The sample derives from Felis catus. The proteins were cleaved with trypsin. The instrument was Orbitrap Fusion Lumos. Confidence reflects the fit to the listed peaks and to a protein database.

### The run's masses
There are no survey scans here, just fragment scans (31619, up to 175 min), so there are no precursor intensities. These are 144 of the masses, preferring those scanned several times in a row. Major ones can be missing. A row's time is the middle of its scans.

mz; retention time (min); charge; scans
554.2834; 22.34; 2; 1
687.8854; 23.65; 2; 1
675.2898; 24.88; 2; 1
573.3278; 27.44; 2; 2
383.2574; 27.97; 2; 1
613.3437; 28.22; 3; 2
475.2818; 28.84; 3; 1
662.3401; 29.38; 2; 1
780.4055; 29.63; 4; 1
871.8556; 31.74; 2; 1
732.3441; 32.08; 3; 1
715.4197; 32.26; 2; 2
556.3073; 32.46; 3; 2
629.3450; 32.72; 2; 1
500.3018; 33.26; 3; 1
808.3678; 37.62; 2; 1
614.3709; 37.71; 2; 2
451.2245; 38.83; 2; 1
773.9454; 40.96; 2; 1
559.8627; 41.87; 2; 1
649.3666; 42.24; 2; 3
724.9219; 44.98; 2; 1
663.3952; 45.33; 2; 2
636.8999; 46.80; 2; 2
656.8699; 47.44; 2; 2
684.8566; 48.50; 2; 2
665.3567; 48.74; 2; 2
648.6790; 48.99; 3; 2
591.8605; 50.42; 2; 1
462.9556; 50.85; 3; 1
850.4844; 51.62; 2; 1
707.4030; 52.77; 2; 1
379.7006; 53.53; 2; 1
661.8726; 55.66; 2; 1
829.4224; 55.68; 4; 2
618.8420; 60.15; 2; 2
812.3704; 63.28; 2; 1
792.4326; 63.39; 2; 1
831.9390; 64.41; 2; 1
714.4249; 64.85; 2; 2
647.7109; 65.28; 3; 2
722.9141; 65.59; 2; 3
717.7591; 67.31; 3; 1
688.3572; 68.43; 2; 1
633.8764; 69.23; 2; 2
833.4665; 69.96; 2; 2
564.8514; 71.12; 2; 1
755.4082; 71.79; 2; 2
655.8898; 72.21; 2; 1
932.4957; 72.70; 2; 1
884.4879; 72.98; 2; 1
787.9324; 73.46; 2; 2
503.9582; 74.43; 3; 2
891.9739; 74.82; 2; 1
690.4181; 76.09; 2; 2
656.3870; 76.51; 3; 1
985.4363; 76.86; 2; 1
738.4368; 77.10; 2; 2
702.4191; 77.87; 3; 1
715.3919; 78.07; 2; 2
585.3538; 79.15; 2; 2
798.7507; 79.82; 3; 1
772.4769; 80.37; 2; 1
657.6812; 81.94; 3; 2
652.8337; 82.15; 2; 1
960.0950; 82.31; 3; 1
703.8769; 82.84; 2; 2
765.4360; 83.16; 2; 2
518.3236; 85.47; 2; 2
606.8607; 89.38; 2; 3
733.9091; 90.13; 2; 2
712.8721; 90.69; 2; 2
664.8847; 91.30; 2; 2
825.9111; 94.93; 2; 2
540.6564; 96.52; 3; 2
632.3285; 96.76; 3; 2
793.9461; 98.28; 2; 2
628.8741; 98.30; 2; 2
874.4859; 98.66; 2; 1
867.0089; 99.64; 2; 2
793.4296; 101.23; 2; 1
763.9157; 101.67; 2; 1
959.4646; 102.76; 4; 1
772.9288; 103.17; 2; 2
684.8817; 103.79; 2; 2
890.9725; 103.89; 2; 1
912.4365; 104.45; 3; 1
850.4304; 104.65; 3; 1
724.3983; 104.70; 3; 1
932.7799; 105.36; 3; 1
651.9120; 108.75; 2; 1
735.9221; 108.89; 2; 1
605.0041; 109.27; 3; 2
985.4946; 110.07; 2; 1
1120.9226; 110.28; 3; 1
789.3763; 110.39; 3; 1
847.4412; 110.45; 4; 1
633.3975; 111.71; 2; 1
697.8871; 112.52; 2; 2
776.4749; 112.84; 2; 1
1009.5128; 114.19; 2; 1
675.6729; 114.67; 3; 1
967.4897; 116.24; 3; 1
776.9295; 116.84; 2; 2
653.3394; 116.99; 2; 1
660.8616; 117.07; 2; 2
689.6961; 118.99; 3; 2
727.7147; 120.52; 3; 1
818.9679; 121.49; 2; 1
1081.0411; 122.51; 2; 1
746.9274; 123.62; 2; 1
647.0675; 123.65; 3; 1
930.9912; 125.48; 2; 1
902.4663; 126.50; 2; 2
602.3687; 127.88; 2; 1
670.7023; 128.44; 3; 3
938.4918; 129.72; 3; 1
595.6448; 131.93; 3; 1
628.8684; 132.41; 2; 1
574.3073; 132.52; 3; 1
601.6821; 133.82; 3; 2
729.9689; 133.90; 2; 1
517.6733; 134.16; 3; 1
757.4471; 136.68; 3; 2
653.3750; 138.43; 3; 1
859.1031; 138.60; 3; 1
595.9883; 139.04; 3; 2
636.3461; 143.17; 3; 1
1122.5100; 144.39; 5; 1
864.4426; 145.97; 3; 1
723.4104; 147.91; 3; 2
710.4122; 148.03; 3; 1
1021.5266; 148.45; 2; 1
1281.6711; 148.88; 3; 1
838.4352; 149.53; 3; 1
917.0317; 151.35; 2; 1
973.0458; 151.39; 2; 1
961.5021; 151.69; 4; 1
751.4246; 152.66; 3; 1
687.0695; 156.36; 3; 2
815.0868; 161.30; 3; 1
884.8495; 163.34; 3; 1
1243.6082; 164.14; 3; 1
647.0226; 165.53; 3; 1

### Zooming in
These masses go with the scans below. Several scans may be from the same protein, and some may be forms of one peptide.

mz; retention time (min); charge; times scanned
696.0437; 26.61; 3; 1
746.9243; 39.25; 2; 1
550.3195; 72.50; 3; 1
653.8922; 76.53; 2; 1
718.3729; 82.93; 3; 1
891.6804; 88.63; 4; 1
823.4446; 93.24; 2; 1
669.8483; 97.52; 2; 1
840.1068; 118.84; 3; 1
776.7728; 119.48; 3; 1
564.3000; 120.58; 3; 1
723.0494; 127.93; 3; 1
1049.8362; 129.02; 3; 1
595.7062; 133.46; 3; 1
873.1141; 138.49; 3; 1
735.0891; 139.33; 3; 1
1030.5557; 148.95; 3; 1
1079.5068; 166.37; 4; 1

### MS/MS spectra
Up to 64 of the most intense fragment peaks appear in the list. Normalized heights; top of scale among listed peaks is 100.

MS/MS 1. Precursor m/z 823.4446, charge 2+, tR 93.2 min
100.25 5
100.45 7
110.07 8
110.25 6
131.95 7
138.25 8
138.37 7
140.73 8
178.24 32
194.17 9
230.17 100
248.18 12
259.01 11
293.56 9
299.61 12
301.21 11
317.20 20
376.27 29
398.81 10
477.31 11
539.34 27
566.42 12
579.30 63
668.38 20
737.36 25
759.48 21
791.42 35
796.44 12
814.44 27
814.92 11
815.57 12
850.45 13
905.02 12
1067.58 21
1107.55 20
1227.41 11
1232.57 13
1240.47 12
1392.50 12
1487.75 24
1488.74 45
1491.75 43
Possible peptides: {"[TMT6plex]-SFDTGLQEYK[TMT6plex]": 0.99}
Peaks accounted for: y1 at 376.27 | y2 at 539.34 | y3 at 668.38 | y4 at 796.44 | y7 at 1067.58 | b1 at 317.20 | b3 at 579.30 | b5 at 737.36 | b6 at 850.45 | b8 at 1107.55 | p-H2O^2 at 814.44 | p-NH3^2 at 814.92 | cleaved tag at 230.17

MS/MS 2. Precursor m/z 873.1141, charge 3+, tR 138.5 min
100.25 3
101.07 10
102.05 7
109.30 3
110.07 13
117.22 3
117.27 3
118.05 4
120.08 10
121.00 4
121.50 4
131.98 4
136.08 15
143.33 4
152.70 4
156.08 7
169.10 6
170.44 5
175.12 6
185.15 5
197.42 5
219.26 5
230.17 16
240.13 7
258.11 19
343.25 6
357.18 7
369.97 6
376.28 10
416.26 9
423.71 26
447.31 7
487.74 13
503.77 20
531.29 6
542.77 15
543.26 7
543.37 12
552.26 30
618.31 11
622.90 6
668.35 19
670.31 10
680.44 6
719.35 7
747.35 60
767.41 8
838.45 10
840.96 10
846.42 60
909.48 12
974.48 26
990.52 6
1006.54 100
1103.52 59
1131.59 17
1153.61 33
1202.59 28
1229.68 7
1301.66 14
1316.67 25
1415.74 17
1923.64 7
Possible peptides: {"[TMT6plex]-LC[Carbamidomethyl]DEVQEVVYFPAAVHENLR": 0.99}
Peaks accounted for: y1 at 175.12 | y4 at 531.29 | y5 at 668.35 | y6 at 767.41 | y7 at 838.45 | y8 at 909.48 | y9 at 1006.54 | y9^2 at 503.77 | y10 at 1153.61 | y11 at 1316.67 | y12 at 1415.74 | b1 at 343.25 | b3 at 618.31 | b4 at 747.35 | b5 at 846.42 | b6 at 974.48 | b7 at 1103.52 | b8 at 1202.59 | b9 at 1301.66 | PA internal at 169.10 | PAA internal at 240.13 | QE internal at 258.11 | EVQ internal at 357.18 | immonium Q at 101.07 | immonium E at 102.05 | immonium H at 110.07 | immonium F at 120.08 | immonium Y at 136.08 | cleaved tag at 230.17

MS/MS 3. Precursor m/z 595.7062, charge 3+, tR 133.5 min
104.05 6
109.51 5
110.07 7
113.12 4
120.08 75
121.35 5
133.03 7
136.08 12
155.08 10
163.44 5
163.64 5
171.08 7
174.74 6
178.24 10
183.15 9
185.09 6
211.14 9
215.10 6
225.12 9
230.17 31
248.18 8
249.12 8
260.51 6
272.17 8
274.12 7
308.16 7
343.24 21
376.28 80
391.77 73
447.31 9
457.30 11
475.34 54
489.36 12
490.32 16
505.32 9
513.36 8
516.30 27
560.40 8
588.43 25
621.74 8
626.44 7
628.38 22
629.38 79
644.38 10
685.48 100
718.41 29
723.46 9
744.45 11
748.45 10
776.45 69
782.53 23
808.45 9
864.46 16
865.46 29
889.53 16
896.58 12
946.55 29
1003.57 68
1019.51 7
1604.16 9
Possible peptides: {"[TMT6plex]-QGTIFLGGPPLVK[TMT6plex]": 0.99}
Peaks accounted for: y1 at 376.28 | y2 at 475.34 | y3 at 588.43 | y4 at 685.48 | y4^2 at 343.24 | y5 at 782.53 | y5^2 at 391.77 | y7 at 896.58 | b3 at 516.30 | b4 at 629.38 | b5 at 776.45 | b6 at 889.53 | b7 at 946.55 | b8 at 1003.57 | a5 at 748.45 | GP internal at 155.08 | PL-CO internal at 183.15 | PL internal at 211.14 | immonium F at 120.08 | cleaved tag at 230.17

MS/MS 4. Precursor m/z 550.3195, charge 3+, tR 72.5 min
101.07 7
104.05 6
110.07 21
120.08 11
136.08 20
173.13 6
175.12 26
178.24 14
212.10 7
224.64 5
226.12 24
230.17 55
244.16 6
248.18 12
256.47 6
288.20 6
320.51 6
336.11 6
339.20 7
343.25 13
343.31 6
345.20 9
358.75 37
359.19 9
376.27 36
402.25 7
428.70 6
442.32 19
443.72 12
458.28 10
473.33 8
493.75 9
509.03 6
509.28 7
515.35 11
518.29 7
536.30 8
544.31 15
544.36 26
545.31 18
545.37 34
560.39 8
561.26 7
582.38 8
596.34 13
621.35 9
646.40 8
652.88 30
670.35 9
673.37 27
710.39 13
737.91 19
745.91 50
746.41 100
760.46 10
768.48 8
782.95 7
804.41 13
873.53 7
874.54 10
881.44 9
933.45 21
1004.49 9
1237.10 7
Possible peptides: {"[TMT6plex]-DLSQMEALK[TMT6plex]R": 0.99}
Peaks accounted for: y1 at 175.12 | y4^2 at 358.75 | y8^2 at 596.34 | y9^2 at 652.88 | b1 at 345.20 | b2 at 458.28 | b3 at 545.31 | b4 at 673.37 | b5 at 804.41 | b6 at 933.45 | b7 at 1004.49 | b9^2 at 737.91 | y2-NH3 at 515.35 | p-H2O^3 at 544.31 | immonium Q at 101.07 | immonium M at 104.05 | cleaved tag at 230.17

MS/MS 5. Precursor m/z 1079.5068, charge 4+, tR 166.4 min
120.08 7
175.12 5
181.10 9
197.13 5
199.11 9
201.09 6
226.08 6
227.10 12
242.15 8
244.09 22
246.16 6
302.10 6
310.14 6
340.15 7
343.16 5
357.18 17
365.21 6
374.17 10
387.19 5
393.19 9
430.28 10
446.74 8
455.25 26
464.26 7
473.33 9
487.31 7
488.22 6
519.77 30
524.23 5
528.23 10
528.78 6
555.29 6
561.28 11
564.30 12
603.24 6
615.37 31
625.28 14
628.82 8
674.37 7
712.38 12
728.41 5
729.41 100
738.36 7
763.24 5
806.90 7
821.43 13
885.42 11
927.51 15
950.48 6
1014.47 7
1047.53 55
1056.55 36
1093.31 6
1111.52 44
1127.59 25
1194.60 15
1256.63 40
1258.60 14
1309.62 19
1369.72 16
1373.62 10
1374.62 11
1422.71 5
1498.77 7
Possible peptides: {"[TMT6plex]-SLGQNPTEAELQDMINEVDADGNGTIDFPEFLTMM[Oxidation]AR": 0.90, "[TMT6plex]-SLGQNPTEAELQDMINEVDADGNGTIDFPEFLTM[Oxidation]MAR": 0.05}
Fragments explained for the first candidate: y1 at 175.12 | y2 at 246.16 | y3 at 393.19 | y4 at 524.23 | y5 at 625.28 | y6 at 738.36 | y8 at 1014.47 | y9 at 1111.52 | y10 at 1258.60 | y11 at 1373.62 | b2 at 430.28 | b3 at 487.31 | b4 at 615.37 | b5 at 729.41 | b7 at 927.51 | b8 at 1056.55 | b9 at 1127.59 | b10 at 1256.63 | b11 at 1369.72 | y5-CH4SO at 561.28 | y6-CH4SO at 674.37 | y7-CH4SO at 821.43 | y8-CH4SO at 950.48 | y9-CH4SO at 1047.53 | y10-CH4SO at 1194.60 | y11-CH4SO at 1309.62 | y12-CH4SO at 1422.71 | b5-NH3 at 712.38 | PT-H2O internal at 181.10 | PT internal at 199.11 | EA internal at 201.09 | PE internal at 227.10 | LQ internal at 242.15 | QD internal at 244.09 | DAD internal at 302.10 | NEV internal at 343.16 | LQD internal at 357.18 | FPE internal at 374.17 | GTID internal at 387.19 | LQDM internal at 488.22 | PTEAE internal at 528.23 | immonium F at 120.08 | y11 M+1 at 1374.62

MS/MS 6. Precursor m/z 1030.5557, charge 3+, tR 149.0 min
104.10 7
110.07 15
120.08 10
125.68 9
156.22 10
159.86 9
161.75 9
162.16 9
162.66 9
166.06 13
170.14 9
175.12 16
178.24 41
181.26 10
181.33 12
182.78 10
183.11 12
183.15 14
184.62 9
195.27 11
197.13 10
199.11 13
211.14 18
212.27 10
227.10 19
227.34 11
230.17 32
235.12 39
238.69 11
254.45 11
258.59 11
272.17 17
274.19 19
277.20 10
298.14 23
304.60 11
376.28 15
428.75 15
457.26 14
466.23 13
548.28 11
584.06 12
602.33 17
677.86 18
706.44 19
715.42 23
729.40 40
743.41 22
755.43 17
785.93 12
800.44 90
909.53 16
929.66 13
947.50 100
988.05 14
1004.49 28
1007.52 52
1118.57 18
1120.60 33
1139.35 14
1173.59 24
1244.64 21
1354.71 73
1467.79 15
Possible peptides: {"[TMT6plex]-ELQEAFPEAPAPLLPHITATSMLEVR": 0.90}
Peaks accounted for: y1 at 175.12 | y2 at 274.19 | y9 at 1007.52 | y10 at 1120.60 | y12 at 1354.71 | y12^2 at 677.86 | y13 at 1467.79 | b4 at 729.40 | b5 at 800.44 | b6 at 947.50 | b8 at 1173.59 | b9 at 1244.64 | PL-CO internal at 183.15 | PE-CO internal at 199.11 | PL internal at 211.14 | PE internal at 227.10 | PH internal at 235.12 | PEA internal at 298.14 | PEAPA internal at 466.23 | immonium H at 110.07 | immonium F at 120.08 | cleaved tag at 230.17

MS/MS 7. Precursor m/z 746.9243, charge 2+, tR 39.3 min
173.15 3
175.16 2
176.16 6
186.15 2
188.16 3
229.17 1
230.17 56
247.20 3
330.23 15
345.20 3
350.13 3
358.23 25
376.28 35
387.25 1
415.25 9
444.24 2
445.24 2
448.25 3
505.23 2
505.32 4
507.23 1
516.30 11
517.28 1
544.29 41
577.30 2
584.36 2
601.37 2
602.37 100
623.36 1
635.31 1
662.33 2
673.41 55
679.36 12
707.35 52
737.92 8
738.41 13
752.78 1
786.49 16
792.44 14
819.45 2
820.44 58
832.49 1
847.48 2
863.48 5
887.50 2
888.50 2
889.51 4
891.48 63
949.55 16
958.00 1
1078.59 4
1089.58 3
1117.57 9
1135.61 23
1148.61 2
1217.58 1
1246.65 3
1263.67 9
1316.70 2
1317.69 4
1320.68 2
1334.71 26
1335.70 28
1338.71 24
Possible peptides: {"[TMT6plex]-GQEVFTPEK[TMT6plex]": 0.65, "[TMT6plex]-GQEVFTEPK[TMT6plex]": 0.10, "something else": 0.25}
Fragments explained for the first candidate: y1 at 376.28 | y2 at 505.32 | y3 at 602.37 | y6 at 949.55 | y7 at 1078.59 | b2 at 415.25 | b3 at 544.29 | b6 at 891.48 | b8 at 1117.57 | y3-H2O at 584.36 | a2 at 387.25 | a3 at 516.30 | a6 at 863.48 | a8 at 1089.58 | p-H2O^2 at 737.92 | p-NH3^2 at 738.41 | VFTP internal at 445.24 | cleaved tag at 230.17

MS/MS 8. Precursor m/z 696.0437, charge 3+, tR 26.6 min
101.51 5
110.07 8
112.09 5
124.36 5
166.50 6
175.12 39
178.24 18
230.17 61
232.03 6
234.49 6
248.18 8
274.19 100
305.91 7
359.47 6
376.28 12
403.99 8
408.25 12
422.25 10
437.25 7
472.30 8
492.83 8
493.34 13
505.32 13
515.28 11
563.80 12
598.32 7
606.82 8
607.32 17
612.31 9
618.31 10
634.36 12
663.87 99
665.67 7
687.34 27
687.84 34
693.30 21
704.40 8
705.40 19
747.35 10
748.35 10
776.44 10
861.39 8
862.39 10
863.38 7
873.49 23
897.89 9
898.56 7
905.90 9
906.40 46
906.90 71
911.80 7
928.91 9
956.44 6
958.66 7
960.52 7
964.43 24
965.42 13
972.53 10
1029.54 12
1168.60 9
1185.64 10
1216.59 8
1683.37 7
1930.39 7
Possible peptides: {"[TMT6plex]-RESLQEGPSPAAEEK[TMT6plex]": 0.99}
Peaks accounted for: y1 at 376.28 | y2 at 505.32 | y3 at 634.36 | y4 at 705.40 | y5 at 776.44 | y6 at 873.49 | y6^2 at 437.25 | y7 at 960.52 | b5^2 at 422.25 | b6 at 972.53 | b7^2 at 515.28 | b8^2 at 563.80 | b9^2 at 607.32 | b9-H2O^2 at 598.32 | immonium R-NH3 at 112.09 | cleaved tag at 230.17

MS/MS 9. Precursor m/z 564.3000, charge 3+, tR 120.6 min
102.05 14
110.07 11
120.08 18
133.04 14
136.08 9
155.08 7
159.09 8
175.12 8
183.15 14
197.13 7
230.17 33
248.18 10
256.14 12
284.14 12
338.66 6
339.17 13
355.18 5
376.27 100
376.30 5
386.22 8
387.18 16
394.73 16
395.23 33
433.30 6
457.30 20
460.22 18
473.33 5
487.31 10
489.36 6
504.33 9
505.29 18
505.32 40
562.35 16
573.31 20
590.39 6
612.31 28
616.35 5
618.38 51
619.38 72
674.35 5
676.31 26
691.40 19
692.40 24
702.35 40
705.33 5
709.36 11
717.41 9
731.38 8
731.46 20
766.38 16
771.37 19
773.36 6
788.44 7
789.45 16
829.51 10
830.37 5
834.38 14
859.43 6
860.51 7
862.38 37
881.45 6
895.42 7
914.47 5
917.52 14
Possible peptides: {"[TMT6plex]-DDIEC[Carbamidomethyl]PLGWK[TMT6plex]": 0.99}
Peaks accounted for: y1 at 376.27 | y2 at 562.35 | y3 at 619.38 | y5 at 829.51 | b2 at 460.22 | b3 at 573.31 | b4 at 702.35 | b5 at 862.38 | a4 at 674.35 | a5 at 834.38 | immonium E at 102.05 | immonium C(cam) at 133.04 | immonium W at 159.09 | cleaved tag at 230.17

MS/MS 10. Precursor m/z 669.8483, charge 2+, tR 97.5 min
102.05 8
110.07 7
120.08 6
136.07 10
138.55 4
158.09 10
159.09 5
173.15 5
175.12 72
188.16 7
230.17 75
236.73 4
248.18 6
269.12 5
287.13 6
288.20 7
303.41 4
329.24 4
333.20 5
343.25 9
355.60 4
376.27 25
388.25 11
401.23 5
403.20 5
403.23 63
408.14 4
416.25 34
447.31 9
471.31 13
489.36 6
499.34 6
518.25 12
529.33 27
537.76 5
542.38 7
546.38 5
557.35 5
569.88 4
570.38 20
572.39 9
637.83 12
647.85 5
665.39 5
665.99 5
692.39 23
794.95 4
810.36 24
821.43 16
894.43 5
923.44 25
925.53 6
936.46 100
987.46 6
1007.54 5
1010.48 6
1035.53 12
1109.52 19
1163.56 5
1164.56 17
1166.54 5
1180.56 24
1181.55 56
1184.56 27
Possible peptides: {"[TMT6plex]-WIYEDVER": 0.99}
Peaks accounted for: y1 at 175.12 | y3 at 403.23 | y4 at 518.25 | y6 at 810.36 | y7 at 923.44 | b1 at 416.25 | b2 at 529.33 | b3 at 692.39 | b4 at 821.43 | b5 at 936.46 | b6 at 1035.53 | b7 at 1164.56 | y1-NH3 at 158.09 | y2-NH3 at 287.13 | a1 at 388.25 | a6 at 1007.54 | immonium E at 102.05 | immonium Y at 136.07 | immonium W at 159.09 | cleaved tag at 230.17

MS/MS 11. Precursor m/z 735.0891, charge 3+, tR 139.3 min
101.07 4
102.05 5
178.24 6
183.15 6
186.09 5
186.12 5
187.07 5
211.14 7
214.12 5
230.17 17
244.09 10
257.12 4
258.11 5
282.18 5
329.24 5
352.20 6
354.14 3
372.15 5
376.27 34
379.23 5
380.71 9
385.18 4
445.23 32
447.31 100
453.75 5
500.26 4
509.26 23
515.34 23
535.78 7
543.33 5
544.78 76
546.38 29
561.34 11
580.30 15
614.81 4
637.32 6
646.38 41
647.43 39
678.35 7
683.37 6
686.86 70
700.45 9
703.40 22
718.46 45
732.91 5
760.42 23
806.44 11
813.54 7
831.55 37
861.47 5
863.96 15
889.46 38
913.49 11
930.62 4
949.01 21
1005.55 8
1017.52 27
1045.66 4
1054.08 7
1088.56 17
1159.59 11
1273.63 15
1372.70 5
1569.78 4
Possible peptides: {"[TMT6plex]-VSVMGGEQAANVLATVAK[TMT6plex]": 0.99}
Peaks accounted for: y1 at 376.27 | y2 at 447.31 | y3 at 546.38 | y4 at 647.43 | y5 at 718.46 | y6 at 831.55 | y7 at 930.62 | b1 at 329.24 | b3 at 515.34 | b4 at 646.38 | b5 at 703.40 | b6 at 760.42 | b7 at 889.46 | b8 at 1017.52 | b9 at 1088.56 | b10 at 1159.59 | b11 at 1273.63 | b12 at 1372.70 | y5-H2O at 700.45 | y6-H2O at 813.54 | a7 at 861.47 | AN internal at 186.09 | NV-CO internal at 186.12 | GE internal at 187.07 | NV internal at 214.12 | GGE internal at 244.09 | AAN internal at 257.12 | EQ internal at 258.11 | GGEQ internal at 372.15 | QAAN internal at 385.18 | immonium Q at 101.07 | immonium E at 102.05 | cleaved tag at 230.17

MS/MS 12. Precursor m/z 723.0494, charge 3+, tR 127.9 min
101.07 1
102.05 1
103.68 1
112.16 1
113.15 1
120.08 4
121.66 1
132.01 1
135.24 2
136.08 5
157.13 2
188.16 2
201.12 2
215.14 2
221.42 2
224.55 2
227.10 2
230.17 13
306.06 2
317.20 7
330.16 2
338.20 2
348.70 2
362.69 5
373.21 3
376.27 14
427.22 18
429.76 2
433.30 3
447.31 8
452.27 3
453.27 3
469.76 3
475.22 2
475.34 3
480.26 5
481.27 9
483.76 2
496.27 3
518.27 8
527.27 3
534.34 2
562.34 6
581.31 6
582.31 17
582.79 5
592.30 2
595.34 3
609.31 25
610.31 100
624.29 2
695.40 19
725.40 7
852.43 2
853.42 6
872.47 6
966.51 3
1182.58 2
Possible peptides: {"[TMT6plex]-EHVEEISELFYDAK[TMT6plex]": 0.99}
Peaks accounted for: y1 at 376.27 | y2 at 447.31 | y3 at 562.34 | y4 at 725.40 | y5 at 872.47 | b2 at 496.27 | b3 at 595.34 | b4^2 at 362.69 | b5 at 853.42 | b5^2 at 427.22 | b6 at 966.51 | b6^2 at 483.76 | b7^2 at 527.27 | b8 at 1182.58 | b7-H2O^2 at 518.27 | b8-H2O^2 at 582.79 | EIS internal at 330.16 | immonium E at 102.05 | immonium F at 120.08 | immonium Y at 136.08 | cleaved tag at 230.17

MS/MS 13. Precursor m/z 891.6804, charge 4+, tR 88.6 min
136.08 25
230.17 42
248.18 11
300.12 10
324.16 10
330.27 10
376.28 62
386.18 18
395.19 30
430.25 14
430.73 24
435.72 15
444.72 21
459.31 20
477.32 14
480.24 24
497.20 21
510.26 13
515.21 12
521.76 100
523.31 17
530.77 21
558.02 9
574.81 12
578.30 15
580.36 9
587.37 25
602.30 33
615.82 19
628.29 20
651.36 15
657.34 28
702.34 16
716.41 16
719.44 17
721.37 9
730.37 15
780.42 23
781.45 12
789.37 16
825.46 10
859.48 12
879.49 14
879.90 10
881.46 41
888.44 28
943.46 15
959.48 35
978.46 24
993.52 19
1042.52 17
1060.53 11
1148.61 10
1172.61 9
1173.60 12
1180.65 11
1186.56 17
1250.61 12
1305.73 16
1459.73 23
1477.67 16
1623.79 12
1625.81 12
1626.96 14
Possible peptides: {"[TMT6plex]-YHGDSVATLGTQPDSGSAIYQENYEQM[Oxidation]K[TMT6plex]": 0.99}
Peaks accounted for: y1 at 376.28 | y2 at 523.31 | y3 at 651.36 | y4 at 780.42 | y5 at 943.46 | y7 at 1186.56 | y9 at 1477.67 | b4 at 702.34 | b5 at 789.37 | b5^2 at 395.19 | b6 at 888.44 | b6^2 at 444.72 | b7 at 959.48 | b7^2 at 480.24 | b8 at 1060.53 | b8^2 at 530.77 | b9 at 1173.60 | b10^2 at 615.82 | b12 at 1459.73 | b12^2 at 730.37 | y2-CH4SO at 459.31 | y3-CH4SO at 587.37 | y4-CH4SO at 716.41 | y6-CH4SO at 993.52 | y8-CH4SO at 1250.61 | b5-H2O^2 at 386.18 | b6-H2O^2 at 435.72 | b8-H2O at 1042.52 | b8-H2O^2 at 521.76 | b9-H2O^2 at 578.30 | b11-H2O^2 at 657.34 | b12-H2O^2 at 721.37 | b18-H2O^2 at 978.46 | PDS internal at 300.12 | PDSGSA internal at 515.21 | immonium Y at 136.08 | cleaved tag at 230.17

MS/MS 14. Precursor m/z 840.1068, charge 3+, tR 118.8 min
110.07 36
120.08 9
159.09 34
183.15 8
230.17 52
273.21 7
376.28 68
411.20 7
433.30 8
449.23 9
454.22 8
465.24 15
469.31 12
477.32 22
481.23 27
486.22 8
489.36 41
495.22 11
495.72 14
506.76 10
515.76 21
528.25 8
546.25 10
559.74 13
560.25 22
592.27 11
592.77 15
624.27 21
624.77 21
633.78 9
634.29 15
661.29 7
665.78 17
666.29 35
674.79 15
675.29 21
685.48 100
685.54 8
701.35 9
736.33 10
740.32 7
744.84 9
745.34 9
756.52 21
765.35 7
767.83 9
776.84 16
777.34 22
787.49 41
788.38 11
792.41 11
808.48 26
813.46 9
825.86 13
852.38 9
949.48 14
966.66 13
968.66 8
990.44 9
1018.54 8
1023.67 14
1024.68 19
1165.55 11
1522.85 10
Possible peptides: {"[TMT6plex]-DM[Oxidation]LC[Carbamidomethyl]SHEETFGPLAPVIK[TMT6plex]": 0.99}
Peaks accounted for: y1 at 376.28 | y2 at 489.36 | y4 at 685.48 | y5 at 756.52 | y7 at 966.66 | y8 at 1023.67 | b4 at 765.35 | b5 at 852.38 | b6^2 at 495.22 | b7^2 at 559.74 | b8^2 at 624.27 | b9^2 at 674.79 | b11^2 at 776.84 | b4-CH4SO at 701.35 | b5-CH4SO at 788.38 | b6-H2O^2 at 486.22 | b9-H2O^2 at 665.78 | b11-H2O^2 at 767.83 | immonium H at 110.07 | immonium F at 120.08 | cleaved tag at 230.17 | b8^2 M+1 at 624.77 | b9^2 M+1 at 675.29 | b11^2 M+1 at 777.34

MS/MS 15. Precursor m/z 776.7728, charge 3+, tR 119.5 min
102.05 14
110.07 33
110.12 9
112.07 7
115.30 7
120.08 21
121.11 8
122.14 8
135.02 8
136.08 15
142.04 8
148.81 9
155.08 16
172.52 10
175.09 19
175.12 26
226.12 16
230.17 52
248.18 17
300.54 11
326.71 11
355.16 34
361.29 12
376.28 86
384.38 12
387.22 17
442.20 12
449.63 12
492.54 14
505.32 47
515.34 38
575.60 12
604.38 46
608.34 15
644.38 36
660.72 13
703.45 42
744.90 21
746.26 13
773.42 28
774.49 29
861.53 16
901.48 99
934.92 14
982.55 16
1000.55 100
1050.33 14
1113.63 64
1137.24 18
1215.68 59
Possible peptides: {"[TMT6plex]-SVVEEQVLPGAESAVVEK[TMT6plex]": 0.99}
Peaks accounted for: y1 at 376.28 | y2 at 505.32 | y3 at 604.38 | y4 at 703.45 | y5 at 774.49 | y6 at 861.53 | y10 at 1215.68 | y10^2 at 608.34 | b3 at 515.34 | b4 at 644.38 | b5 at 773.42 | b6 at 901.48 | b7 at 1000.55 | b8 at 1113.63 | b7-H2O at 982.55 | PG internal at 155.08 | PGA internal at 226.12 | PGAE internal at 355.16 | immonium E at 102.05 | cleaved tag at 230.17

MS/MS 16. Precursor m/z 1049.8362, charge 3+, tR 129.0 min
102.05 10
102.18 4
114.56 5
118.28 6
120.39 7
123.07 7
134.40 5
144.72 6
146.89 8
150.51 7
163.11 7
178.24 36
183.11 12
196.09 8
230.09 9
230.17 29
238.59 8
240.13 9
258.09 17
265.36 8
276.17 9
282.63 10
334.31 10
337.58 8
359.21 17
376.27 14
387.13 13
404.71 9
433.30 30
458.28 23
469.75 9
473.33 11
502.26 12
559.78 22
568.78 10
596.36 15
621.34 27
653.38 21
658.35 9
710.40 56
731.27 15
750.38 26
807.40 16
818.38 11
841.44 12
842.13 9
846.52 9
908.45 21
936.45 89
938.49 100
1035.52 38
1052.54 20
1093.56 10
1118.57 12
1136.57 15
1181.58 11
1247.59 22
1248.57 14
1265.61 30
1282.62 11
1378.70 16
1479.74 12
Possible peptides: {"[TMT6plex]-EVYEGEVTELTPC[Carbamidomethyl]ETENPMGGYGK[TMT6plex]": 0.99}
Peaks accounted for: y1 at 376.27 | y2 at 433.30 | y3 at 596.36 | y4 at 653.38 | y5 at 710.40 | y6 at 841.44 | y7 at 938.49 | y7^2 at 469.75 | y8 at 1052.54 | y9 at 1181.58 | y10 at 1282.62 | b1 at 359.21 | b2 at 458.28 | b3 at 621.34 | b4 at 750.38 | b5 at 807.40 | b6 at 936.45 | b7 at 1035.52 | b8 at 1136.57 | b9 at 1265.61 | b10 at 1378.70 | b11 at 1479.74 | b8-H2O at 1118.57 | b9-H2O at 1247.59 | a6 at 908.45 | PC[Carbamidomethyl]-CO internal at 230.09 | PC[Carbamidomethyl] internal at 258.09 | PC[Carbamidomethyl]E internal at 387.13 | PC[Carbamidomethyl]ETEN internal at 731.27 | immonium E at 102.05 | cleaved tag at 230.17

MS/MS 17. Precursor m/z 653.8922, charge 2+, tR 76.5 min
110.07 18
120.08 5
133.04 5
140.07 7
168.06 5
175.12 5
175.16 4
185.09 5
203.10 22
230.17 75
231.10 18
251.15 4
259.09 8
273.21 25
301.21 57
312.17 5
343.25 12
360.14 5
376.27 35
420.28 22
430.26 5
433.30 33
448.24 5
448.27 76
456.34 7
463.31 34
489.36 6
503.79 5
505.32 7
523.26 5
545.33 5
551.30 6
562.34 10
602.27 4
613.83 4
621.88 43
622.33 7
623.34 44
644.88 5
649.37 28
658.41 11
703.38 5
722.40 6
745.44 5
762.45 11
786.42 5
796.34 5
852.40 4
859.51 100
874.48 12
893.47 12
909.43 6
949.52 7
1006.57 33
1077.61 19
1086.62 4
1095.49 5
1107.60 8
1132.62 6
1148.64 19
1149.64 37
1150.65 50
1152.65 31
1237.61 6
Possible peptides: {"[TMT6plex]-AFPLSEGK[TMT6plex]": 0.99}
Peaks accounted for: y1 at 376.27 | y2 at 433.30 | y3 at 562.34 | y4 at 649.37 | y5 at 762.45 | y6 at 859.51 | y6^2 at 430.26 | y7 at 1006.57 | y7^2 at 503.79 | b1 at 301.21 | b2 at 448.27 | b3 at 545.33 | b4 at 658.41 | b5 at 745.44 | b6 at 874.48 | a1 at 273.21 | a2 at 420.28 | p-H2O^2 at 644.88 | immonium F at 120.08 | cleaved tag at 230.17

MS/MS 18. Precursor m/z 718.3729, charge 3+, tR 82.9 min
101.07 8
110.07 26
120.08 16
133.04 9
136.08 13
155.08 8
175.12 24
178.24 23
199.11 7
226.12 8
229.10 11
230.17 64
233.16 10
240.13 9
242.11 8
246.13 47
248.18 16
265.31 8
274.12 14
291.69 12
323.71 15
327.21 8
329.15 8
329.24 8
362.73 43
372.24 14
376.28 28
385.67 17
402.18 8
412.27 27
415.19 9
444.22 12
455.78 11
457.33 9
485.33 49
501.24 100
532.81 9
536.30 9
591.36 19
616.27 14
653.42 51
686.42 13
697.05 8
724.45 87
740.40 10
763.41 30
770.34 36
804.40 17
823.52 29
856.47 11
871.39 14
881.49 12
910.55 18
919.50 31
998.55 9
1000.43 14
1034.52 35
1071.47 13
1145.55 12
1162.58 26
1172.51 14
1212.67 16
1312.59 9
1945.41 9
Possible peptides: {"[TMT6plex]-AAIPAAVSATAETPGN[Deamidated]GPGDR": 0.99}
Peaks accounted for: y1 at 175.12 | y4 at 444.22 | y5 at 501.24 | y6 at 616.27 | y8 at 770.34 | y8^2 at 385.67 | y9 at 871.39 | y10 at 1000.43 | y11 at 1071.47 | y12 at 1172.51 | b2 at 372.24 | b3 at 485.33 | b5 at 653.42 | b6 at 724.45 | b7 at 823.52 | b8 at 910.55 | a3 at 457.33 | PG internal at 155.08 | TP internal at 199.11 | PAA internal at 240.13 | cleaved tag at 230.17

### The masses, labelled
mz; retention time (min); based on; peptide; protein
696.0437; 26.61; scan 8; [TMT6plex]-RESLQEGPSPAAEEK[TMT6plex]; BCL2L13
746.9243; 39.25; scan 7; [TMT6plex]-GQEVFTPEK[TMT6plex] (uncertain); -
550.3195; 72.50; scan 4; [TMT6plex]-DLSQMEALK[TMT6plex]R; DYSF
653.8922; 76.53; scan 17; [TMT6plex]-AFPLSEGK[TMT6plex]; BCL2L13
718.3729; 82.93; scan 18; [TMT6plex]-AAIPAAVSATAETPGN[Deamidated]GPGDR; CYP27A1
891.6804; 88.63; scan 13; [TMT6plex]-YHGDSVATLGTQPDSGSAIYQENYEQM[Oxidation]K[TMT6plex]; MCCC2
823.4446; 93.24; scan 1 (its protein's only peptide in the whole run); [TMT6plex]-SFDTGLQEYK[TMT6plex]; OCLN (rests on one peptide)
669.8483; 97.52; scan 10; [TMT6plex]-WIYEDVER; CALU
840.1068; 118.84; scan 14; [TMT6plex]-DM[Oxidation]LC[Carbamidomethyl]SHEETFGPLAPVIK[TMT6plex]; ALDH5A1
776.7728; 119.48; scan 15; [TMT6plex]-SVVEEQVLPGAESAVVEK[TMT6plex]; PCLO
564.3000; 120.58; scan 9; [TMT6plex]-DDIEC[Carbamidomethyl]PLGWK[TMT6plex]; DYSF
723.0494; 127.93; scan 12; [TMT6plex]-EHVEEISELFYDAK[TMT6plex]; RUVBL1
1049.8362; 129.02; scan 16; [TMT6plex]-EVYEGEVTELTPC[Carbamidomethyl]ETENPMGGYGK[TMT6plex]; RUVBL1
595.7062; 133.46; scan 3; [TMT6plex]-QGTIFLGGPPLVK[TMT6plex]; a variant or close relative of MCCC2
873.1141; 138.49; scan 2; [TMT6plex]-LC[Carbamidomethyl]DEVQEVVYFPAAVHENLR; SCRN3
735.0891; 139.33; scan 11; [TMT6plex]-VSVMGGEQAANVLATVAK[TMT6plex]; MCCC2
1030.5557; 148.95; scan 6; [TMT6plex]-ELQEAFPEAPAPLLPHITATSMLEVR; BCL2L13
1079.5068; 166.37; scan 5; [TMT6plex]-SLGQNPTEAELQDMINEVDADGNGTIDFPEFLTMM[Oxidation]AR (site uncertain); NFYB

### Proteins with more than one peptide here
- Scans 3, 11 and 13: 3 peptides of methylcrotonoyl-CoA carboxylase (MCCC2, A0ABI8ABF5) or of its close relatives.
- Scans 4 and 9: 2 peptides of C2 domain-containing protein (DYSF, A0ABI7XT33). These scans cover residues 1004-1013 and 1069-1078 of its 2121 residues.
- Scans 6, 8 and 17: 3 peptides of Bcl-2 Bcl-2 homology region 1-3 domain-containing protein (BCL2L13, A0ABI7YY40). These scans cover residues 327-352 and 417-439 of its 466 residues.
- Scans 12 and 16: 2 peptides of RuvB-like helicase (RUVBL1, A0ABI7WRT9). These scans cover residues 129-152 and 428-441 of its 456 residues.